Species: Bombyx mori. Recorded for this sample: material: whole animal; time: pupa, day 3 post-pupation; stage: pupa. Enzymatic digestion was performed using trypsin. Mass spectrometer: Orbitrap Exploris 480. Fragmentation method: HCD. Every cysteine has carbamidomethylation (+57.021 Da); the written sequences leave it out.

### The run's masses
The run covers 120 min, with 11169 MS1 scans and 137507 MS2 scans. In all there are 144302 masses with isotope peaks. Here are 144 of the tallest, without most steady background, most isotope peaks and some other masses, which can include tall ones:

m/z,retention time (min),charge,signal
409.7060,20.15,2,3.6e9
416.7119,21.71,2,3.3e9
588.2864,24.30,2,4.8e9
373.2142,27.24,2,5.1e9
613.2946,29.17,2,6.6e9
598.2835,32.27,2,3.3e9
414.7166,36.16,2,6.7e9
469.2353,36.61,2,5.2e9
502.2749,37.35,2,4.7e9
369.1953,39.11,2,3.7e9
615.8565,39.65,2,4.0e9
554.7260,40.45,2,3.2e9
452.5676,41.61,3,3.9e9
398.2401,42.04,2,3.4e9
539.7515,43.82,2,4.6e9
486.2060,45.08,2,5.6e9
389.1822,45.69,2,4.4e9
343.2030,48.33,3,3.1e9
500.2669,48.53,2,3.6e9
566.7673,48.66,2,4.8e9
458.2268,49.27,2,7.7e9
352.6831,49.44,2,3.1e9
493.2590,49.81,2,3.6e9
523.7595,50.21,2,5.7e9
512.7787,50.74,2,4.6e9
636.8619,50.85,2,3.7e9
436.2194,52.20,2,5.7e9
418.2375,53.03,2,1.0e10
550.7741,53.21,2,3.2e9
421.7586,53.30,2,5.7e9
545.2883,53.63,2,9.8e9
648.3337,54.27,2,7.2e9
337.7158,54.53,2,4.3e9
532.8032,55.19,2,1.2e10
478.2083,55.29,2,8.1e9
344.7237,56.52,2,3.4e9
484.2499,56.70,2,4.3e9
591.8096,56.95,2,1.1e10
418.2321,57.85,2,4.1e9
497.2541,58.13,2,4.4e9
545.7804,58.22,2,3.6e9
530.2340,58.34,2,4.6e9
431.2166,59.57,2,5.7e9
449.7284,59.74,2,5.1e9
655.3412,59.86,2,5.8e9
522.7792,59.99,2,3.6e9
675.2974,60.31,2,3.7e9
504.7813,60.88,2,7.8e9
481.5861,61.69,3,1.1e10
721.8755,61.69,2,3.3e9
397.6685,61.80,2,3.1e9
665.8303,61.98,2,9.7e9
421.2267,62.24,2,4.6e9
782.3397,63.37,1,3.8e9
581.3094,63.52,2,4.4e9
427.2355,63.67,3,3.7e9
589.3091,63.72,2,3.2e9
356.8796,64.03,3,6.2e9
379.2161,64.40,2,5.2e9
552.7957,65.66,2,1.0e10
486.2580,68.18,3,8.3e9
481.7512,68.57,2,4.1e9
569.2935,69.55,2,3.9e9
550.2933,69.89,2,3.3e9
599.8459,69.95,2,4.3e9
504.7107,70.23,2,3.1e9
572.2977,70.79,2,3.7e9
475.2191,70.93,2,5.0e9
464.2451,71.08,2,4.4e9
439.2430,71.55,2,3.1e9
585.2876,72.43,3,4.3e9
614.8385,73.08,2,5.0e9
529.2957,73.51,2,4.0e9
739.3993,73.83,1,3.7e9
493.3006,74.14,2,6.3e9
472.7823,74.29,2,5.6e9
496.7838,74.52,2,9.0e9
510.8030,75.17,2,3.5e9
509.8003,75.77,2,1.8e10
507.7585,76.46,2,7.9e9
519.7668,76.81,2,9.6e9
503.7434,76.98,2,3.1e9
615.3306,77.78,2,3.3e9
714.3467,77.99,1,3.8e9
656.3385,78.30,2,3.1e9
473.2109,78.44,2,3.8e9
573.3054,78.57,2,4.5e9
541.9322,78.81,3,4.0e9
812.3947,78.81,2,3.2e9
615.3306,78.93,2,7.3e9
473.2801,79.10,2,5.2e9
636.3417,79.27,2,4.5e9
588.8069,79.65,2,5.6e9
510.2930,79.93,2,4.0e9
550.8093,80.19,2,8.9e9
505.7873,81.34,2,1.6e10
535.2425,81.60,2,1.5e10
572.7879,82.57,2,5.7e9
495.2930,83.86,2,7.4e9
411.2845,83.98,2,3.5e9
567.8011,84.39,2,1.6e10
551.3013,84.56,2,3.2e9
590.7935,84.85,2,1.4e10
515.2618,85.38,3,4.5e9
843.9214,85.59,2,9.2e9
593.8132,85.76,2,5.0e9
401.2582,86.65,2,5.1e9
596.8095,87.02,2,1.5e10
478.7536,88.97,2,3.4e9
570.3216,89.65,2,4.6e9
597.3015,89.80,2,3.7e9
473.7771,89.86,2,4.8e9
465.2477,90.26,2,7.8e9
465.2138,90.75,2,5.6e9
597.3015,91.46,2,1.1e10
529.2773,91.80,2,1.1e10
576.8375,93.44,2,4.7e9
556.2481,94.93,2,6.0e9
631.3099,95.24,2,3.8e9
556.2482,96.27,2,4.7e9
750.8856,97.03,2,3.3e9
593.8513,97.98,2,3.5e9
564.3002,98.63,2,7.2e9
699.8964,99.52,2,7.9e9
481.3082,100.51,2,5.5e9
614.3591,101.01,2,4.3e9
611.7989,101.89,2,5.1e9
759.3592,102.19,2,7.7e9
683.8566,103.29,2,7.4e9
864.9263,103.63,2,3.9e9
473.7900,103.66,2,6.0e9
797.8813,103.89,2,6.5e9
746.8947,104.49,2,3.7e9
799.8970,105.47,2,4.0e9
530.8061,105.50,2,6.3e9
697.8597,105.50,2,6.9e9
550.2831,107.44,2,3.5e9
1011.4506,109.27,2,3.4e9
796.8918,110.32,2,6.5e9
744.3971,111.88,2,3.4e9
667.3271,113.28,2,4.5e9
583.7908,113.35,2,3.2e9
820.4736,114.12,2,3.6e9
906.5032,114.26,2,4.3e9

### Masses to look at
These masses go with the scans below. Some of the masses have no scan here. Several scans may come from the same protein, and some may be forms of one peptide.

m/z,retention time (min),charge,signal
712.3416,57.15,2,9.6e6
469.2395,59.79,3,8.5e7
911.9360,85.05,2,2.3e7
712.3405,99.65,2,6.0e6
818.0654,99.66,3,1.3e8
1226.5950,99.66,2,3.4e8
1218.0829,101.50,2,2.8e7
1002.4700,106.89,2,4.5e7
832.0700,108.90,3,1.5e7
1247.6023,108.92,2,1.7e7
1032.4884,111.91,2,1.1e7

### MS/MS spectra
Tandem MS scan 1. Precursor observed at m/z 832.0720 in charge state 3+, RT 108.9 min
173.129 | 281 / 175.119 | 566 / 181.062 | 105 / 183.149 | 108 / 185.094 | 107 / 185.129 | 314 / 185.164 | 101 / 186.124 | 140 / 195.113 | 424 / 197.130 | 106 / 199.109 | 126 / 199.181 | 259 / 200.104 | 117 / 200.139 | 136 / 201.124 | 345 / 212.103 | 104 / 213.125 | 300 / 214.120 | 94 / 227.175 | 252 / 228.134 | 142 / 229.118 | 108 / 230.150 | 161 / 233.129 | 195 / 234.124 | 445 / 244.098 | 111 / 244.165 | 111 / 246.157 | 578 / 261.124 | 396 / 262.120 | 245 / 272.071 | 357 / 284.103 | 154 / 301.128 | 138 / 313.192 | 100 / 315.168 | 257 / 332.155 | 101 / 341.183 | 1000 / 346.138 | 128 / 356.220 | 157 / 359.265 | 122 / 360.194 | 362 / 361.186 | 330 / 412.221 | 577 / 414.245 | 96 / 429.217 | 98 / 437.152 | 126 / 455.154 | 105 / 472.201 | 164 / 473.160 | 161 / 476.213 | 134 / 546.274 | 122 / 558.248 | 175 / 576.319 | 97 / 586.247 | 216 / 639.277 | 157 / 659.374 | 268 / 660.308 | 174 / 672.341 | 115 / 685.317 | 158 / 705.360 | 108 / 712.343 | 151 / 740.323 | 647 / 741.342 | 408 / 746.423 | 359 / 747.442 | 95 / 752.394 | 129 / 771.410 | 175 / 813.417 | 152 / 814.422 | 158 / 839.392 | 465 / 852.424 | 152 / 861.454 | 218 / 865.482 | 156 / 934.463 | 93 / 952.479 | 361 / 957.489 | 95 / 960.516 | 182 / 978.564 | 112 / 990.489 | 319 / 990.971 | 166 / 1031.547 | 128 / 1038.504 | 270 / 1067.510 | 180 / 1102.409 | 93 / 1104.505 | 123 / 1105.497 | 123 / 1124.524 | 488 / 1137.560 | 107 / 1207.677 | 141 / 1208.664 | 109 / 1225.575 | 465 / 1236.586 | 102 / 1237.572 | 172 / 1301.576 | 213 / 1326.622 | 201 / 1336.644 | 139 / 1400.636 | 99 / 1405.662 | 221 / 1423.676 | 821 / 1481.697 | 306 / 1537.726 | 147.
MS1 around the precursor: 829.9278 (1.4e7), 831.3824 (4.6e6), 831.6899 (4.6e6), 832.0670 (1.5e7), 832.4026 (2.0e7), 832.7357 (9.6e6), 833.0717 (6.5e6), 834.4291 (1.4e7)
Peak labels: 175.119 y_1 +R, 246.157 y_2 +A, 361.186 y_3 +D, 476.213 y_4 +D, 639.277 y_5 +Y, 740.323 y_6 +T, 839.392 y_7 +V, 952.479 y_8 +L, 1067.510 y_9 +D, 1124.524 y_10 +G, 1225.575 y_11 +T, 1326.622 y_12 +T, 1423.676 y_13 +P, 712.343 y_13++, 1537.726 y_14 +N, 213.125 b_2 +(ac)-VA, 341.183 b_3 +Q, 412.221 b_4 +A, 672.341 b_6 +PY, 771.410 b_7 +V, 957.489 b_8 +W, 934.463 y_8-H2O, 1405.662 y_13-H2O, 195.113 b_2-H2O, 185.129 a_2, 313.192 a_3, 173.129 internal VT-CO, 199.109 internal PT, 200.104 internal AQ, 201.124 internal VT, 212.103 internal NP, 229.118 internal DL, 233.129 internal PY-CO, 261.124 internal PY, 360.194 internal PYV, 546.274 internal PYVW
Best match: (ac)-VAQAPYVWNPTTGDLVTYDDAR (85%)
Source protein: GH18 domain-containing protein (100141460, A0A8R2LVZ8)

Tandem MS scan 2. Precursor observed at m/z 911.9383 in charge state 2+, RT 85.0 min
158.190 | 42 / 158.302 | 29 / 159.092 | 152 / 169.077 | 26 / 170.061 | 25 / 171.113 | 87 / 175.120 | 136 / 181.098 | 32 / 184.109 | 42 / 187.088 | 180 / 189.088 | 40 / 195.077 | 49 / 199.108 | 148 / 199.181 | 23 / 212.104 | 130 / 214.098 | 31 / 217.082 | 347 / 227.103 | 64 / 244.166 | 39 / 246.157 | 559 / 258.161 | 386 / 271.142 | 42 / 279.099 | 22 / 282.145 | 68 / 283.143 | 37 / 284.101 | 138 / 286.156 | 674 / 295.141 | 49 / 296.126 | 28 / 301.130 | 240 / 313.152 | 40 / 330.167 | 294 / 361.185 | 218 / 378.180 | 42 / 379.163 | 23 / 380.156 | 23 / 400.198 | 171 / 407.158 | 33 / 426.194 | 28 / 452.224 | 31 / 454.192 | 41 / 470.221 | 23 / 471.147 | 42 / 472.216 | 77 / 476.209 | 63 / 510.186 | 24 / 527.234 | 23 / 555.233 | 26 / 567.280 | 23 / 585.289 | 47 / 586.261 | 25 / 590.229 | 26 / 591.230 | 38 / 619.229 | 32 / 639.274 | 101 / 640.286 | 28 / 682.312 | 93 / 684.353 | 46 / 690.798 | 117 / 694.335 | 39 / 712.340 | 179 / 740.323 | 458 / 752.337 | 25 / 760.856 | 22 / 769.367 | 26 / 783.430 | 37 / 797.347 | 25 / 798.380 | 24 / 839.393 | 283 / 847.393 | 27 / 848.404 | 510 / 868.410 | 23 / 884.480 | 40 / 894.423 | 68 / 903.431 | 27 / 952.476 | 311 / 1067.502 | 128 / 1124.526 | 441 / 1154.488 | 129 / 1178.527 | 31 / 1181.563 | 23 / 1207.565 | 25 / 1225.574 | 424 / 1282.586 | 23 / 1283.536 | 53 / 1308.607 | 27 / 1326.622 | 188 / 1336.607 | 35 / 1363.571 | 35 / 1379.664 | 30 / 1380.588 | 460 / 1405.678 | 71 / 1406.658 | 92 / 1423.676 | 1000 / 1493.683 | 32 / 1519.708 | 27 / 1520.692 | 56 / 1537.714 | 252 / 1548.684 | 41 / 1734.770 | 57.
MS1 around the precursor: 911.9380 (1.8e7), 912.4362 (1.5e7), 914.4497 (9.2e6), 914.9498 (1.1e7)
Compared with scan 1, the neutral mass is about 671.33 Da lighter. Recurring here: scan 1's y_8, y_9, y_10, y_11, y_12, y_13, y_13++ and y_14. Moved by the same mass: scan 1's b_8 to 286.156 (b_2 here).
Peak labels: 175.120 y_1 +R, 246.157 y_2 +A, 361.185 y_3 +D, 476.209 y_4 +D, 639.274 y_5 +Y, 740.323 y_6 +T, 839.393 y_7 +V, 952.476 y_8 +L, 1067.502 y_9 +D, 1124.526 y_10 +G, 1225.574 y_11 +T, 1326.622 y_12 +T, 1423.676 y_13 +P, 712.340 y_13++, 1537.714 y_14 +N, 769.367 y_14++, 286.156 b_2 +VW, 400.198 b_3 +N, 1207.565 y_11-H2O, 1308.607 y_12-H2O, 1406.658 y_13-NH3, 1519.708 y_14-H2O, 1520.692 y_14-NH3, 760.856 y_14-NH3++, 258.161 a_2, 903.431 prec-NH3++, 171.113 internal PT-CO, 181.098 internal PT-H2O, 184.109 internal NP-CO, 199.108 internal PT, 212.104 internal NP, 279.099 internal YD, 295.141 internal NPT-H2O, 301.130 internal WN, 313.152 internal NPT, 585.289 internal PTTGDL, 159.092 Imm-W
Best match: VWNPTTGDLVTYDDAR (99%)
Source protein: GH18 domain-containing protein (100141460, A0A8R2LVZ8)

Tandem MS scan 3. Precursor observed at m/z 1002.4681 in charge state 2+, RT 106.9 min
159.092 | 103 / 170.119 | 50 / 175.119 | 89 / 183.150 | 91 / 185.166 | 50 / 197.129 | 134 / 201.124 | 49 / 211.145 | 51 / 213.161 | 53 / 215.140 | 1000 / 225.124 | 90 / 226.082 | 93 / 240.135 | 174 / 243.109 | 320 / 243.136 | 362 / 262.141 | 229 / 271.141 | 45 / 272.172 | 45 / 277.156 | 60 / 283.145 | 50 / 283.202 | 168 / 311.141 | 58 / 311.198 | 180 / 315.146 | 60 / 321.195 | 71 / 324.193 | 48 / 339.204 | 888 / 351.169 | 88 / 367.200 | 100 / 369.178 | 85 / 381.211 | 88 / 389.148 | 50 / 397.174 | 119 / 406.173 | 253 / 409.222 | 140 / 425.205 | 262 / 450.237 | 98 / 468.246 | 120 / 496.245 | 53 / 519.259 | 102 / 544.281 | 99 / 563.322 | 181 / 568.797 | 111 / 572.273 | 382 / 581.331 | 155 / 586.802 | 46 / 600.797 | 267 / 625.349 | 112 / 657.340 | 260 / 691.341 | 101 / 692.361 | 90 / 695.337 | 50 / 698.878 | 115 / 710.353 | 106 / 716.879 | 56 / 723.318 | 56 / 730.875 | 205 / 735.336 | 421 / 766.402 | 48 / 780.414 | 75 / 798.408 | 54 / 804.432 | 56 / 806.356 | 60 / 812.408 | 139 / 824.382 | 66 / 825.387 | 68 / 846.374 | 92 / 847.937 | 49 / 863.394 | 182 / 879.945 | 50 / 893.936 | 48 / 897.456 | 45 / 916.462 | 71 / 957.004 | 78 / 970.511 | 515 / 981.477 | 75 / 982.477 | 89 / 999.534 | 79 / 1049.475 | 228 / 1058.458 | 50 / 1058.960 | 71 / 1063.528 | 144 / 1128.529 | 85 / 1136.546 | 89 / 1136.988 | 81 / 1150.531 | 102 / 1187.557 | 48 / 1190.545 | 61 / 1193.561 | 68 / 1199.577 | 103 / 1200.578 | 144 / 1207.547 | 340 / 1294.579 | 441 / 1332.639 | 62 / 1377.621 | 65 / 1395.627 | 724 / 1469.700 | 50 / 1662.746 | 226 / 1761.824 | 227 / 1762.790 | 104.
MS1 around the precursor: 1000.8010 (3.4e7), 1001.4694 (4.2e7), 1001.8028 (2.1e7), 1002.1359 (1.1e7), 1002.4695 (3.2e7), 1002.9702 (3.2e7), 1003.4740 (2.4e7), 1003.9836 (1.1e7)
Peak labels: 262.141 y_2 +DK, 425.205 y_3 +Y, 572.273 y_4 +F, 735.336 y_5 +Y, 863.394 y_6 +Q, 1049.475 y_7 +W, 1150.531 y_8 +T, 1207.547 y_9 +G, 1294.579 y_10 +S, 1395.627 y_11 +T, 1662.746 y_14 +N(-nh3)GI, 1761.824 y_15 +V, 243.136 b_2 +EI, 496.245 b_5 +VN(-nh3)G, 846.374 y_6-NH3, 1377.621 y_11-H2O, 225.124 b_2-H2O, 324.193 b_3-H2O, 692.361 b_7-H2O, 215.140 a_2, 468.246 a_5, 367.200 internal IVN(-nh3)G, 369.178 internal N(-nh3)GIT, 159.092 Imm-W
Best match: EIVN(-nh3)GITSGTWQYFYDK (40%)
Source protein: GH18 domain-containing protein (100141460, A0A8R2LVZ8), if the peptide is right

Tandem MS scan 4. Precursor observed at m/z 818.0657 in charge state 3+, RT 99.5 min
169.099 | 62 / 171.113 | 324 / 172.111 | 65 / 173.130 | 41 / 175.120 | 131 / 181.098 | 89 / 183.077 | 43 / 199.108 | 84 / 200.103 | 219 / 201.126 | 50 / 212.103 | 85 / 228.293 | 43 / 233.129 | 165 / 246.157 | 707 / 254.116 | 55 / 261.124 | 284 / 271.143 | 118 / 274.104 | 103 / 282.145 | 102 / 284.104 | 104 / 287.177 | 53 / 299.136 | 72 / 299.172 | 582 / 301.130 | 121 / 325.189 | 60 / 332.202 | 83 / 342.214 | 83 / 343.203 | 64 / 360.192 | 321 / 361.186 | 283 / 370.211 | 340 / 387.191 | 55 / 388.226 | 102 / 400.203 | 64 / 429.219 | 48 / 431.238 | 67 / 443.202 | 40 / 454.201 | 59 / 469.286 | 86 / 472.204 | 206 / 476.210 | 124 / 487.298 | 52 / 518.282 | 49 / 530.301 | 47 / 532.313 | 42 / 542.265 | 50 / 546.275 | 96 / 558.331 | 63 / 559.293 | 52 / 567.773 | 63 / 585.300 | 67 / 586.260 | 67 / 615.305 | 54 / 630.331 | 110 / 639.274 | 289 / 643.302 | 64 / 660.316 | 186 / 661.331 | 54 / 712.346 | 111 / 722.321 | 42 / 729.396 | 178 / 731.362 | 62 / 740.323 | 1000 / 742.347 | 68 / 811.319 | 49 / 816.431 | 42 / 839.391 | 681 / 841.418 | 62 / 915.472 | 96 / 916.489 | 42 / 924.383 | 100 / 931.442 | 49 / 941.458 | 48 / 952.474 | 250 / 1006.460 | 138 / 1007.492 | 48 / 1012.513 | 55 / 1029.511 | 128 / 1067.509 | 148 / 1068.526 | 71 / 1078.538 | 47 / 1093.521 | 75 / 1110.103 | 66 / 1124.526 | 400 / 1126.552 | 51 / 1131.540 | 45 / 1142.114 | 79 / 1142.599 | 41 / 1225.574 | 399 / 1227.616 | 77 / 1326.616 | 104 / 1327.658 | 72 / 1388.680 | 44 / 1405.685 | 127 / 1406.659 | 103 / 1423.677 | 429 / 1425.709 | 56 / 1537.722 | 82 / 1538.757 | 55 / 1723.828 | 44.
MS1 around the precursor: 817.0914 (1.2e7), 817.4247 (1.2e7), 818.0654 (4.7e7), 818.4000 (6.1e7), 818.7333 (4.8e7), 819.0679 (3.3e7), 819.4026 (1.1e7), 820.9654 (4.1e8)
Against scan 1, the neutral mass is about 42.02 Da lighter. The peaks in common include that scan's y_8, y_9, y_10, y_11, y_12, y_13, y_13++ and y_14. Shifted by that mass: that scan's b_3 to 299.172, b_4 to 370.211, b_6 to 630.331, b_7 to 729.396, b_8 to 915.472.
Peak labels: 175.120 y_1 +R, 246.157 y_2 +A, 361.186 y_3 +D, 181.098 y_3++, 476.210 y_4 +D, 639.274 y_5 +Y, 740.323 y_6 +T, 839.391 y_7 +V, 952.474 y_8 +L, 1067.509 y_9 +D, 1124.526 y_10 +G, 1225.574 y_11 +T, 1326.616 y_12 +T, 1423.677 y_13 +P, 712.346 y_13++, 1537.722 y_14 +N, 171.113 b_2 +VA, 299.172 b_3 +Q, 370.211 b_4 +A, 630.331 b_6 +PY, 729.396 b_7 +V, 915.472 b_8 +W, 1029.511 b_9 +N, 1126.552 b_10 +P, 1227.616 b_11 +T, 722.321 y_6-H2O, 1405.685 y_13-H2O, 1406.659 y_13-NH3, 1068.526 y_19-H2O++, 282.145 b_3-NH3, 342.214 a_4, 169.099 internal AP, 172.111 internal AQ-CO, 173.130 internal VT-CO, 199.108 internal PT, 200.103 internal AQ, 201.126 internal VT, 212.103 internal NP, 233.129 internal PY-CO, 261.124 internal PY, 271.143 internal AQA, 274.104 internal TGD, 301.130 internal WN, 360.192 internal PYV, 387.191 internal TGDL, 472.204 internal PTTGD, 546.275 internal PYVW, 660.316 internal PYVWN
Best match: VAQAPYVWNPTTGDLVTYDDAR (99%)
Source protein: GH18 domain-containing protein (100141460, A0A8R2LVZ8)

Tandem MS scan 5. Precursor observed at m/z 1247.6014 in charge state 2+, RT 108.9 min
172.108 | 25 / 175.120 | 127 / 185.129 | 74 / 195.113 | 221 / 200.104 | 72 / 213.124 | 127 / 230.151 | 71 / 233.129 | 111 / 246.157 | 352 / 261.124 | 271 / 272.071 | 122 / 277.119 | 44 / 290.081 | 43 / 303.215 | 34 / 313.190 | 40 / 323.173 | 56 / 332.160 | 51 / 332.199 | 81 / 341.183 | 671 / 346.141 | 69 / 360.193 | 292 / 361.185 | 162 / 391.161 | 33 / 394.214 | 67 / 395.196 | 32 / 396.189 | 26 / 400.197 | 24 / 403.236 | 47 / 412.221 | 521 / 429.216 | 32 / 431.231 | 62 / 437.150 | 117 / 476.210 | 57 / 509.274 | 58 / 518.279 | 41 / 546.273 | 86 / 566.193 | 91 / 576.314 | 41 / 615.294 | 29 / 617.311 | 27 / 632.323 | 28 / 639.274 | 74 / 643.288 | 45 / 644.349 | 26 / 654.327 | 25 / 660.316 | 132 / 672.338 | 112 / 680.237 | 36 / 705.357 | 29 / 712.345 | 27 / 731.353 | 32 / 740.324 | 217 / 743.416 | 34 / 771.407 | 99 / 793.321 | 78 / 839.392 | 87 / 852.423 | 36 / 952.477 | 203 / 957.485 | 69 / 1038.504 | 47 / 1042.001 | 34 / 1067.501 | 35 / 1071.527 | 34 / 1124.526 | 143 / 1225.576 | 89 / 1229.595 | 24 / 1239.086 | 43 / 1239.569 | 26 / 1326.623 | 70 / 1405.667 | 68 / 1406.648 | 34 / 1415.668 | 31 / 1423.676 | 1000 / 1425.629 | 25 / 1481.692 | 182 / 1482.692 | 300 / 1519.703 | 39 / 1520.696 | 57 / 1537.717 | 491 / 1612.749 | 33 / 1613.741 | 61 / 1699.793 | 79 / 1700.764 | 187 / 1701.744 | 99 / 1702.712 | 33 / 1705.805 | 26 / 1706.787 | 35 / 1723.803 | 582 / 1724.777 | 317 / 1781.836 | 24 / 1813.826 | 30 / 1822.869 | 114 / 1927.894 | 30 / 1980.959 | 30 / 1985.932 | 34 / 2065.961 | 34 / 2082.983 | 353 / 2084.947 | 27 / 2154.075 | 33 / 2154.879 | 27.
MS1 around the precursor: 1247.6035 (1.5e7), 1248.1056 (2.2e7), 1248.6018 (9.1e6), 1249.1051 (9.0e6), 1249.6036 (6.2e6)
The same neutral mass as scan 1, in a different charge state and at about the same time. Recurring here: scan 1's y_8, y_9, y_10, y_11, y_12, y_13, y_13++ and y_14.
Peak labels: 175.120 y_1 +R, 246.157 y_2 +A, 361.185 y_3 +D, 476.210 y_4 +D, 639.274 y_5 +Y, 740.324 y_6 +T, 839.392 y_7 +V, 952.477 y_8 +L, 1067.501 y_9 +D, 1124.526 y_10 +G, 1225.576 y_11 +T, 1326.623 y_12 +T, 1423.676 y_13 +P, 712.345 y_13++, 1537.717 y_14 +N, 1723.803 y_15 +W, 1822.869 y_16 +V, 1985.932 y_17 +Y, 2082.983 y_18 +P, 1042.001 y_18++, 213.124 b_2 +(ac)-VA, 341.183 b_3 +Q, 412.221 b_4 +A, 509.274 b_5 +P, 672.338 b_6 +Y, 771.407 b_7 +V, 957.485 b_8 +W, 1071.527 b_9 +N, 1405.667 y_13-H2O, 1406.648 y_13-NH3, 1519.703 y_14-H2O, 1520.696 y_14-NH3, 2065.961 y_18-NH3, 195.113 b_2-H2O, 323.173 b_3-H2O, 394.214 b_4-H2O, 395.196 b_4-NH3, 654.327 b_6-H2O, 185.129 a_2, 313.190 a_3, 743.416 a_7, 1239.086 prec-NH3++, 172.108 internal AQ-CO, 200.104 internal AQ, 233.129 internal PY-CO, 261.124 internal PY, 332.160 internal APY, 360.193 internal PYV, 400.197 internal VWN, 431.231 internal APYV, 546.273 internal PYVW, 660.316 internal PYVWN
Best match: (ac)-VAQAPYVWNPTTGDLVTYDDAR (85%)
Source protein: GH18 domain-containing protein (100141460, A0A8R2LVZ8)

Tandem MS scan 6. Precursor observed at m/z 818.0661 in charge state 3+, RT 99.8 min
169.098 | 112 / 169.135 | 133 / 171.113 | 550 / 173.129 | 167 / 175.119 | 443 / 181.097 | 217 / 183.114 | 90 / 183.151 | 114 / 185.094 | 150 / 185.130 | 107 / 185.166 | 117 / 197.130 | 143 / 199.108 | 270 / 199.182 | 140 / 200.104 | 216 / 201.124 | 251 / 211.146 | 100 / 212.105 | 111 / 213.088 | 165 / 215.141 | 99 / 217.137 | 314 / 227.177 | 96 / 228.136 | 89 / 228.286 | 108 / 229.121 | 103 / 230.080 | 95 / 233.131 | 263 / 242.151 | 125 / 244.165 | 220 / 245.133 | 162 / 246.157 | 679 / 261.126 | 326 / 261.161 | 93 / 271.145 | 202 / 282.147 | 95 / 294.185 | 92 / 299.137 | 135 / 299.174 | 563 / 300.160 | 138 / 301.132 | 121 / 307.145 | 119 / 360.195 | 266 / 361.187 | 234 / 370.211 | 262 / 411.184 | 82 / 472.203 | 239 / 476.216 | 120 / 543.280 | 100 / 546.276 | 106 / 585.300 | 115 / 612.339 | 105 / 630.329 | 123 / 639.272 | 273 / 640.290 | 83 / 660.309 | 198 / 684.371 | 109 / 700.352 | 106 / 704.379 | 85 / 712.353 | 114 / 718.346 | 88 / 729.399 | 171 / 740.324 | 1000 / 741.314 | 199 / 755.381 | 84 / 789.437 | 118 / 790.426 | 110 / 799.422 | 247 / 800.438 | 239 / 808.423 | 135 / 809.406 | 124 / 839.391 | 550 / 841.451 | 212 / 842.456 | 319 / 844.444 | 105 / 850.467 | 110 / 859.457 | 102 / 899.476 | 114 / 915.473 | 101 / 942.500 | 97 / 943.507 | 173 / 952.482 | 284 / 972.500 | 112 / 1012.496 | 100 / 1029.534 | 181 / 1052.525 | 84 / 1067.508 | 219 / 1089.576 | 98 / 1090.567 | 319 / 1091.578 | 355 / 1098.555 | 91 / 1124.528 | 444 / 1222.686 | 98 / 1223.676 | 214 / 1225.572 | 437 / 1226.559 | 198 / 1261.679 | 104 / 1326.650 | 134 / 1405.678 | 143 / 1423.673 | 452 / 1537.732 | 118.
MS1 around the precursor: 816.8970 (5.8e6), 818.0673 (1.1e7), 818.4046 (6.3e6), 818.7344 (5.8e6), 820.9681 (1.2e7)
The same precursor as scan 4 and at about the same time. The peaks in common include scan 4's y_7, y_8, y_9, y_10, y_11, y_13, y_13++ and y_14.
Peak labels: 175.119 y_1 +R, 246.157 y_2 +A, 361.187 y_3 +D, 181.097 y_3++, 476.216 y_4 +D, 639.272 y_5 +Y, 740.324 y_6 +T, 839.391 y_7 +V, 952.482 y_8 +L, 1067.508 y_9 +D, 1124.528 y_10 +G, 1225.572 y_11 +T, 1326.650 y_12 +T, 1423.673 y_13 +P, 712.353 y_13++, 1537.732 y_14 +N, 171.113 b_2 +VA, 299.174 b_3 +Q, 370.211 b_4 +A, 630.329 b_6 +PY, 729.399 b_7 +V, 915.473 b_8 +W, 1029.534 b_9 +N, 1405.678 y_13-H2O, 282.147 b_3-NH3, 1012.496 b_9-NH3, 169.098 internal AP, 173.129 internal VT-CO, 183.114 internal VT-H2O, 199.108 internal PT, 200.104 internal AQ, 201.124 internal VT, 212.105 internal NP, 229.121 internal DL, 233.131 internal PY-CO, 261.126 internal PY, 300.160 internal PTT, 301.132 internal WN, 360.195 internal PYV, 546.276 internal PYVW
Best match: VAQAPYVWNPTTGDLVTYDDAR (99%)
Source protein: GH18 domain-containing protein (100141460, A0A8R2LVZ8)

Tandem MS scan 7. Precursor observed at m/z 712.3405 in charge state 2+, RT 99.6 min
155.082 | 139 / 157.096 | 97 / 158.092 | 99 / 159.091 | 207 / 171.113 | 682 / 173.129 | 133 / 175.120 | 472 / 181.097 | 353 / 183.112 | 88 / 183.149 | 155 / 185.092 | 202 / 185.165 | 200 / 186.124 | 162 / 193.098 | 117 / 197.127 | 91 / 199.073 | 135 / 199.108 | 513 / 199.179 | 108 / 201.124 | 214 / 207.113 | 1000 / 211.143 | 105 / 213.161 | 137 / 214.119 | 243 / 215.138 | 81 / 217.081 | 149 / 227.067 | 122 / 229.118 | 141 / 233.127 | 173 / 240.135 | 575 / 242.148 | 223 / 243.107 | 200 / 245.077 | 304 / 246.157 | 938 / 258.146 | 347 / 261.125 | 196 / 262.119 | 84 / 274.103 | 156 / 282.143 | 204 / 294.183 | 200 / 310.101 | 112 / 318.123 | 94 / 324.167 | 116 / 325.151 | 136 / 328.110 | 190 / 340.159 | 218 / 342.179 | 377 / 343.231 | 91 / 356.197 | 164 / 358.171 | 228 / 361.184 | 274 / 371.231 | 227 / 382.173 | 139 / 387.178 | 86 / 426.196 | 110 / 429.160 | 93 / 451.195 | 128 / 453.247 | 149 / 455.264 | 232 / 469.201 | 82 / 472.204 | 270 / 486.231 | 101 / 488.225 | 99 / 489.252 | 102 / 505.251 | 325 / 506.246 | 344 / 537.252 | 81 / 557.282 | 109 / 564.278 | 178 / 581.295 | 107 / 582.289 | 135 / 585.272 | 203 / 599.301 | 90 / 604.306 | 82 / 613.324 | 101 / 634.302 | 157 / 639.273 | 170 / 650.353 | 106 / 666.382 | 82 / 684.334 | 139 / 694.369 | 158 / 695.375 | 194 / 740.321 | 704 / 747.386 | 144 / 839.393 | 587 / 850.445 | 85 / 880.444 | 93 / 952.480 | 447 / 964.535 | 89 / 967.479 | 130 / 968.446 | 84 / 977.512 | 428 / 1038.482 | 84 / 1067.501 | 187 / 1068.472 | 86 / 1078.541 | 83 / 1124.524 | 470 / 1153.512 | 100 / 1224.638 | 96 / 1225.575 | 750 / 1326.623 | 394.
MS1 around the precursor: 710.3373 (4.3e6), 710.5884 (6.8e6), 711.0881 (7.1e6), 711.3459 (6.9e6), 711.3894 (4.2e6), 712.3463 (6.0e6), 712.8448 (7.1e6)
Against scan 2, this peptide measures about 399.20 Da lighter. Shared peaks include that scan's y_5, y_6, y_7, y_8, y_9, y_10, y_11 and y_12.
Peak labels: 175.120 y_1 +R, 246.157 y_2 +A, 361.184 y_3 +D, 639.273 y_5 +YD, 740.321 y_6 +T, 839.393 y_7 +V, 952.480 y_8 +L, 1067.501 y_9 +D, 1124.524 y_10 +G, 1225.575 y_11 +T, 1326.623 y_12 +T, 199.108 b_2 +PT, 472.204 b_5 +TGD, 158.092 y_1-NH3, 181.097 b_2-H2O, 282.143 b_3-H2O, 171.113 a_2, 274.103 internal TGD
Best match: PTTGDLVTYDDAR (99%)
Source protein: GH18 domain-containing protein (100141460, A0A8R2LVZ8)

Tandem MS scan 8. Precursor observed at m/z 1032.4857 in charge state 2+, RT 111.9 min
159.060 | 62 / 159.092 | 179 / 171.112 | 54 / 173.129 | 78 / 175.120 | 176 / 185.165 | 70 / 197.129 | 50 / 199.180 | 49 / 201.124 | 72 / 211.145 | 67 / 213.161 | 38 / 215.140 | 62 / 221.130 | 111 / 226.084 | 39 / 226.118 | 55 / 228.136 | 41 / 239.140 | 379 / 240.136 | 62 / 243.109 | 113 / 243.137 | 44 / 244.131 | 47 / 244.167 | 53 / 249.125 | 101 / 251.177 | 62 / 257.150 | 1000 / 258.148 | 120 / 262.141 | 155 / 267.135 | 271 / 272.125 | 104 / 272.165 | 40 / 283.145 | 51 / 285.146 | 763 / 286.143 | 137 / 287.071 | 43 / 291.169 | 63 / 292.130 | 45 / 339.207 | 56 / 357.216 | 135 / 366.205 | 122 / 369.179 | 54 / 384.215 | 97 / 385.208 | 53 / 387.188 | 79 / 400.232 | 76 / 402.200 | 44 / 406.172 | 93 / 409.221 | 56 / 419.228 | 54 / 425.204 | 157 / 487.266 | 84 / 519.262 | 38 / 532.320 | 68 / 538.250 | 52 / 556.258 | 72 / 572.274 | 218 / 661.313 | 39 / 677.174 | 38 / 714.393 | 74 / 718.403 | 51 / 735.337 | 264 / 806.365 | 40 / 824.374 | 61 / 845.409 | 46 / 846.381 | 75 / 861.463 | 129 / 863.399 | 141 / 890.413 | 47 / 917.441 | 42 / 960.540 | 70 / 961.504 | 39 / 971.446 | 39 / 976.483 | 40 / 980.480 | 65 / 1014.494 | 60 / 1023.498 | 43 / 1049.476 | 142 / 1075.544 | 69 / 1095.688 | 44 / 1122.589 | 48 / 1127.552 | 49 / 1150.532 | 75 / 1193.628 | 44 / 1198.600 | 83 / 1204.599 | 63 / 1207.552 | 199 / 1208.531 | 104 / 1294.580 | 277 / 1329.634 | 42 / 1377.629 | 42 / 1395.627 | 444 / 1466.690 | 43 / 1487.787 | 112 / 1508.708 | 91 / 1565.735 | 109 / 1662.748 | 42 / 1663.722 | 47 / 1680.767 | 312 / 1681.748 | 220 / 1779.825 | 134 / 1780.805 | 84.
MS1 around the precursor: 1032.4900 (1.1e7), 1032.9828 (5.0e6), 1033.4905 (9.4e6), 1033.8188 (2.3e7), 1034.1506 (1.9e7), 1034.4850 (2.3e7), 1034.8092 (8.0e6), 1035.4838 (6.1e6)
Peak labels: 262.141 y_2 +DK, 425.204 y_3 +Y, 572.274 y_4 +F, 735.337 y_5 +Y, 863.399 y_6 +Q, 1049.476 y_7 +W, 1150.532 y_8 +T, 1207.552 y_9 +G, 1294.580 y_10 +S, 1395.627 y_11 +T, 1508.708 y_12 +I, 1565.735 y_13 +G, 286.143 b_2 +(carb)-EI, 385.208 b_3 +V, 244.131 y_2-H2O, 1377.629 y_11-H2O, 1662.748 y_14-NH3, 258.148 a_2, 357.216 a_3, 159.092 Imm-W
Best match: (carb)-EIVNGITSGTWQYFYDK (90%)
Source protein: GH18 domain-containing protein (100141460, A0A8R2LVZ8)

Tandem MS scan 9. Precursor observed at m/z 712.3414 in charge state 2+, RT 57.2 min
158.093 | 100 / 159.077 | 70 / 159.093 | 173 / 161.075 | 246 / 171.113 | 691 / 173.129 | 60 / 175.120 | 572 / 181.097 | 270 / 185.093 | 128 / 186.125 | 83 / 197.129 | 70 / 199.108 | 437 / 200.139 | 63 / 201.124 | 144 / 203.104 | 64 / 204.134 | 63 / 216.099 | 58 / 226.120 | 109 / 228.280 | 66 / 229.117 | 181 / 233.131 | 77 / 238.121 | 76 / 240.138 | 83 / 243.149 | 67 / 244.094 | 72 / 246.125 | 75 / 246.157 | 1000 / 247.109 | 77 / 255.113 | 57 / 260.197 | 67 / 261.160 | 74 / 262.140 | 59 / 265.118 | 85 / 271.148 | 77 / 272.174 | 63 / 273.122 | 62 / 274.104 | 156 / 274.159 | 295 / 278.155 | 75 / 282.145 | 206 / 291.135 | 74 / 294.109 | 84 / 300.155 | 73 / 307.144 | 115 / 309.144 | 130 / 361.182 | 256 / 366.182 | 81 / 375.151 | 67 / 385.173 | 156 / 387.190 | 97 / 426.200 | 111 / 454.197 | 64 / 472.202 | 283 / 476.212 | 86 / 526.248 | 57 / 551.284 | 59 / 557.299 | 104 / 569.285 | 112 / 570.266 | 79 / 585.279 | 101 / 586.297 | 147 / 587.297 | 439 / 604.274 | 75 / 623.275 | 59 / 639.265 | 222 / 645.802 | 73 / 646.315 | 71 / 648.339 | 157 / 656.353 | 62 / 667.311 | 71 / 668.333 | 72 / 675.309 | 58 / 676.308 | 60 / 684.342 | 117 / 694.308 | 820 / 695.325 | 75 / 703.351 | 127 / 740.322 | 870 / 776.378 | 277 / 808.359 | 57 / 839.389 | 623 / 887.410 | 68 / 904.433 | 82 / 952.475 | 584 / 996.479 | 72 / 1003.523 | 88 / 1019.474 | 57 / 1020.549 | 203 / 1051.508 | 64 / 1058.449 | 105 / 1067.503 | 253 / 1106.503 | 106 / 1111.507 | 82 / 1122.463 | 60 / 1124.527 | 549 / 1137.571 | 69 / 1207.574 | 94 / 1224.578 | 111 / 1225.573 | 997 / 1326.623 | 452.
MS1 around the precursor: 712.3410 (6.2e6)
Same precursor as scan 7, but 42 min earlier. The peaks in common include scan 7's y_5, y_6, y_7, y_8, y_9, y_10, y_11 and y_12.
Peak labels: 175.120 y_1 +R, 246.157 y_2 +A, 361.182 y_3 +D, 476.212 y_4 +D, 639.265 y_5 +Y, 740.322 y_6 +T, 839.389 y_7 +V, 952.475 y_8 +L, 1067.503 y_9 +D, 1124.527 y_10 +G, 1225.573 y_11 +T, 1326.623 y_12 +T, 199.108 b_2 +PT, 300.155 b_3 +T, 472.202 b_5 +GD, 158.093 y_1-NH3, 1106.503 y_10-H2O, 1207.574 y_11-H2O, 181.097 b_2-H2O, 282.145 b_3-H2O, 454.197 b_5-H2O, 171.113 a_2, 159.077 internal TG, 173.129 internal VT-CO, 185.093 internal TT-H2O, 201.124 internal VT, 203.104 internal TT, 229.117 internal DL, 247.109 internal TY-H2O, 265.118 internal TY, 274.104 internal TGD, 375.151 internal TTGD, 387.190 internal TGDL
Best match: PTTGDLVTYDDAR (99%)
Source protein: GH18 domain-containing protein (100141460, A0A8R2LVZ8)

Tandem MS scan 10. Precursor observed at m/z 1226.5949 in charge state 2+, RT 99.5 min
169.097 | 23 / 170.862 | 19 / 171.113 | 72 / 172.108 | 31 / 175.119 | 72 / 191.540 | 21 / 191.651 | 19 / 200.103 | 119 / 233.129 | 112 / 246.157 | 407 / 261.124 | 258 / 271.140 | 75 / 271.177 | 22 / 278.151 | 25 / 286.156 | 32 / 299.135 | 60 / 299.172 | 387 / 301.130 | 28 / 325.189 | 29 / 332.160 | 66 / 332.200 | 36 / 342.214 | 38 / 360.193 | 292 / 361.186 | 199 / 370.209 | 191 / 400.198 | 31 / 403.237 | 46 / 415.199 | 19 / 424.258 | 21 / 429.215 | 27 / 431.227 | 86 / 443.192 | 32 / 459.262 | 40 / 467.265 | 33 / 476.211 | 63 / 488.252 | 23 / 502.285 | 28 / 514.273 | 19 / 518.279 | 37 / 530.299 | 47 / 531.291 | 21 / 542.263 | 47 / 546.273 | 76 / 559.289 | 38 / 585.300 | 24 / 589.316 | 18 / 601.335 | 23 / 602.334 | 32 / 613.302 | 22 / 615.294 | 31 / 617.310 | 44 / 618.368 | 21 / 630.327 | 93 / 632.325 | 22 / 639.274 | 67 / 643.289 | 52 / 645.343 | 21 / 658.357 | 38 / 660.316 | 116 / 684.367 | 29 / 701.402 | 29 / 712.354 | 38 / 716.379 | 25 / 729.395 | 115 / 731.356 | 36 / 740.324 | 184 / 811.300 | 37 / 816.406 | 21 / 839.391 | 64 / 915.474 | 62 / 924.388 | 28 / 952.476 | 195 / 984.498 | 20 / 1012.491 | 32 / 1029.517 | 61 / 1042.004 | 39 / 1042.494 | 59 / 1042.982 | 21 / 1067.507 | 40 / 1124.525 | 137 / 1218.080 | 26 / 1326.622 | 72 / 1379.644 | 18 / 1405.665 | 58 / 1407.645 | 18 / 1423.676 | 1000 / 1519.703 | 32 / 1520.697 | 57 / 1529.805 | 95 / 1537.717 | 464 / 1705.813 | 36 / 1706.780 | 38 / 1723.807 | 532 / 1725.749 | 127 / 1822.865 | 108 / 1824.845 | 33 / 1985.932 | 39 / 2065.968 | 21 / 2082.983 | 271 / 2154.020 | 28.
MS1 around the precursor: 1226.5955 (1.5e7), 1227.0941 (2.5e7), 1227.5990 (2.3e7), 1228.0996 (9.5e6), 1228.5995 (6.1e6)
The same neutral mass as scan 4, at another charge and at about the same time. Shared peaks include that scan's y_6, y_7, y_8, y_9, y_10, y_12, y_13 and y_14.
Peak labels: 175.119 y_1 +R, 246.157 y_2 +A, 361.186 y_3 +D, 476.211 y_4 +D, 639.274 y_5 +Y, 740.324 y_6 +T, 839.391 y_7 +V, 952.476 y_8 +L, 1067.507 y_9 +D, 1124.525 y_10 +G, 1326.622 y_12 +TT, 1423.676 y_13 +P, 1537.717 y_14 +N, 1723.807 y_15 +W, 1822.865 y_16 +V, 1985.932 y_17 +Y, 2082.983 y_18 +P, 1042.004 y_18++, 2154.020 y_19 +A, 171.113 b_2 +VA, 299.172 b_3 +Q, 370.209 b_4 +A, 467.265 b_5 +P, 630.327 b_6 +Y, 729.395 b_7 +V, 915.474 b_8 +W, 1029.517 b_9 +N, 1405.665 y_13-H2O, 1519.703 y_14-H2O, 1520.697 y_14-NH3, 1706.780 y_15-NH3, 2065.968 y_18-NH3, 613.302 b_6-NH3, 1012.491 b_9-NH3, 271.177 a_3, 342.214 a_4, 602.334 a_6, 701.402 a_7, 1218.080 prec-NH3++, 169.097 internal AP, 172.108 internal AQ-CO, 200.103 internal AQ, 233.129 internal PY-CO, 261.124 internal PY, 271.140 internal AQA, 286.156 internal VW, 301.130 internal WN, 332.160 internal APY, 360.193 internal PYV, 400.198 internal VWN, 546.273 internal PYVW, 660.316 internal PYVWN
Best match: VAQAPYVWNPTTGDLVTYDDAR (99%)
Source protein: GH18 domain-containing protein (100141460, A0A8R2LVZ8)

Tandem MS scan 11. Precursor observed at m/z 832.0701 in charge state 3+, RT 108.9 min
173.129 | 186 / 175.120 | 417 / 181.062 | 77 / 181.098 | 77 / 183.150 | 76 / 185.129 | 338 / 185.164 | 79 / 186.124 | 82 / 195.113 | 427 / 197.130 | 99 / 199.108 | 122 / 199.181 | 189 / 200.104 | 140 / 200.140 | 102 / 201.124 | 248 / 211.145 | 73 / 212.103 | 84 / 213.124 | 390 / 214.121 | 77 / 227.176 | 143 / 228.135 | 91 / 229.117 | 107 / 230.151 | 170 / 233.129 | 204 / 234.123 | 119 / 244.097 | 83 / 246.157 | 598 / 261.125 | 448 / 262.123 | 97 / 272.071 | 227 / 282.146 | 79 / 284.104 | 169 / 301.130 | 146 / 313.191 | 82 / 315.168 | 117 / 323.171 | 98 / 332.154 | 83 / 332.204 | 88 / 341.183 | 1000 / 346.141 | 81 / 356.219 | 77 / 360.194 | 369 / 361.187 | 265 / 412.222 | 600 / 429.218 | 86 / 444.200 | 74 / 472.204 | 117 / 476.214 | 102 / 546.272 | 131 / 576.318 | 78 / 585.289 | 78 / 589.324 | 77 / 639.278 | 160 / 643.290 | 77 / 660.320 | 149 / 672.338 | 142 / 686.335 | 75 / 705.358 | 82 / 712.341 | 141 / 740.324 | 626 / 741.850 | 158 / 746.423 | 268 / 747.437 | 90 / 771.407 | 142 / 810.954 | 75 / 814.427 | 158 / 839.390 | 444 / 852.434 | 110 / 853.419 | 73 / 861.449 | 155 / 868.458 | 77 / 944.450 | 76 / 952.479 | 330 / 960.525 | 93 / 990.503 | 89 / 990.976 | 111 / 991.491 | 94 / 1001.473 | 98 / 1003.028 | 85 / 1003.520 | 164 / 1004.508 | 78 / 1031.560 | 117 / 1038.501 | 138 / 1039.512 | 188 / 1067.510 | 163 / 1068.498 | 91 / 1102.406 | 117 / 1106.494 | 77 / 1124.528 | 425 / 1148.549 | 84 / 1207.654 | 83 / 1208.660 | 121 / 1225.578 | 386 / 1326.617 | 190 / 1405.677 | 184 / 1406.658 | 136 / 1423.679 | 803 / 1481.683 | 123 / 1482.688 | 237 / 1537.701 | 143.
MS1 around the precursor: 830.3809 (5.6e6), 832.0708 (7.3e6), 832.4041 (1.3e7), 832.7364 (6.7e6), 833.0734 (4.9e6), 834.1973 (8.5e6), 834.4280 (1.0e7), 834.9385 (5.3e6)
Same neutral mass as scan 5, at another charge and at about the same time. Shared peaks include scan 5's y_7, y_8, y_9, y_10, y_11, y_12, y_13 and y_13++.
Peak labels: 175.120 y_1 +R, 246.157 y_2 +A, 361.187 y_3 +D, 181.098 y_3++, 476.214 y_4 +D, 639.278 y_5 +Y, 740.324 y_6 +T, 839.390 y_7 +V, 952.479 y_8 +L, 1067.510 y_9 +D, 1124.528 y_10 +G, 1225.578 y_11 +T, 1326.617 y_12 +T, 1423.679 y_13 +P, 712.341 y_13++, 213.124 b_2 +(ac)-VA, 341.183 b_3 +Q, 412.222 b_4 +A, 672.338 b_6 +PY, 771.407 b_7 +V, 1405.677 y_13-H2O, 1406.658 y_13-NH3, 195.113 b_2-H2O, 323.171 b_3-H2O, 185.129 a_2, 313.191 a_3, 173.129 internal VT-CO, 199.108 internal PT, 200.104 internal AQ, 201.124 internal VT, 212.103 internal NP, 229.117 internal DL, 233.129 internal PY-CO, 261.125 internal PY, 301.130 internal WN, 360.194 internal PYV, 472.204 internal PTTGD, 546.272 internal PYVW, 585.289 internal PTTGDL, 660.320 internal PYVWN
Best match: (ac)-VAQAPYVWNPTTGDLVTYDDAR (90%)
Source protein: GH18 domain-containing protein (100141460, A0A8R2LVZ8)

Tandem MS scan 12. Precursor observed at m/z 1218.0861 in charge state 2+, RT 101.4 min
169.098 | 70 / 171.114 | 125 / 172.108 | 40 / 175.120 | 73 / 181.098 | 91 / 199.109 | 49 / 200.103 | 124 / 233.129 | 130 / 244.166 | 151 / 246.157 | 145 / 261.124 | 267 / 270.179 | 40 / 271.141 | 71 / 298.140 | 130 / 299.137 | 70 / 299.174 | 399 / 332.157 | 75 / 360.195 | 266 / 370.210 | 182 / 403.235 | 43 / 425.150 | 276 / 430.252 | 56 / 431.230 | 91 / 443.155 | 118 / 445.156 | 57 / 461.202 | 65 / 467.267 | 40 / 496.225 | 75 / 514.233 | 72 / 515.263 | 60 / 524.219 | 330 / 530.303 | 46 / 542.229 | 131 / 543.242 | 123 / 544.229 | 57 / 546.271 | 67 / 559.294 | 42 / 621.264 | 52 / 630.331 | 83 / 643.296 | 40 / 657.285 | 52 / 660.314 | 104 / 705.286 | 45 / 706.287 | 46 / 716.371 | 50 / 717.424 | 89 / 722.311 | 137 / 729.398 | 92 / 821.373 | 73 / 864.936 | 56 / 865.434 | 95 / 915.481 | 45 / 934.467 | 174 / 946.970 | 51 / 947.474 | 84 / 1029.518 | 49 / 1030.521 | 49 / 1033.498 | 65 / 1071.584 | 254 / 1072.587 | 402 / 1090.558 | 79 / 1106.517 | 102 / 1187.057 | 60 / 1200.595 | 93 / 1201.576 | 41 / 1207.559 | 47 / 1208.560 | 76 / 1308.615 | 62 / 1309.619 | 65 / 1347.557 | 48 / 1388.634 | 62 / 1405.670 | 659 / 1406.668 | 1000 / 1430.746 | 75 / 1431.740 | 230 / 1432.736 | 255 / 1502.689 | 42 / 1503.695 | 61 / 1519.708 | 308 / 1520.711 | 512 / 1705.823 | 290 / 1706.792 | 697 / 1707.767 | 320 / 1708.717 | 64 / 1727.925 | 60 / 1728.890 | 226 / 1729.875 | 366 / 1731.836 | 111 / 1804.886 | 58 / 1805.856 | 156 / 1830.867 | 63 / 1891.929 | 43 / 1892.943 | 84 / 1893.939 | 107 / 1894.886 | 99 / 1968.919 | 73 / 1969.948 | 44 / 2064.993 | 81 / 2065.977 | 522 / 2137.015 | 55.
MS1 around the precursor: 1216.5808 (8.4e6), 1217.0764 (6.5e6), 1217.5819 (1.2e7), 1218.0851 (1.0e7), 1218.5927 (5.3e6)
Peak labels: -
Best match: unknown

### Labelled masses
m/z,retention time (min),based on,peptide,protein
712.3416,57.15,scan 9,PTTGDLVTYDDAR,GH18 domain-containing protein (A0A8R2LVZ8)
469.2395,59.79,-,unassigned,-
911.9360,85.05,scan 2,VWNPTTGDLVTYDDAR,GH18 domain-containing protein (A0A8R2LVZ8)
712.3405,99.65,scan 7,PTTGDLVTYDDAR,GH18 domain-containing protein (A0A8R2LVZ8)
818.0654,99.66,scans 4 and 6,VAQAPYVWNPTTGDLVTYDDAR,GH18 domain-containing protein (A0A8R2LVZ8)
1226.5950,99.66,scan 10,VAQAPYVWNPTTGDLVTYDDAR,GH18 domain-containing protein (A0A8R2LVZ8)
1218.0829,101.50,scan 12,unassigned,-
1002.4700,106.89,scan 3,EIVN(-nh3)GITSGTWQYFYDK (only a guess),"GH18 domain-containing protein (A0A8R2LVZ8), if the peptide is right"
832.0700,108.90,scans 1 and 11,(ac)-VAQAPYVWNPTTGDLVTYDDAR,GH18 domain-containing protein (A0A8R2LVZ8)
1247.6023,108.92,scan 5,(ac)-VAQAPYVWNPTTGDLVTYDDAR,GH18 domain-containing protein (A0A8R2LVZ8)
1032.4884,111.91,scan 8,(carb)-EIVNGITSGTWQYFYDK,GH18 domain-containing protein (A0A8R2LVZ8)

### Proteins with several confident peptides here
- Scans 1, 2, 4, 5, 6, 7, 8, 9, 10 and 11: 4 peptides of GH18 domain-containing protein (100141460, A0A8R2LVZ8). These scans cover residues 514-552 of its 593 residues. Scan 3 may belong here too.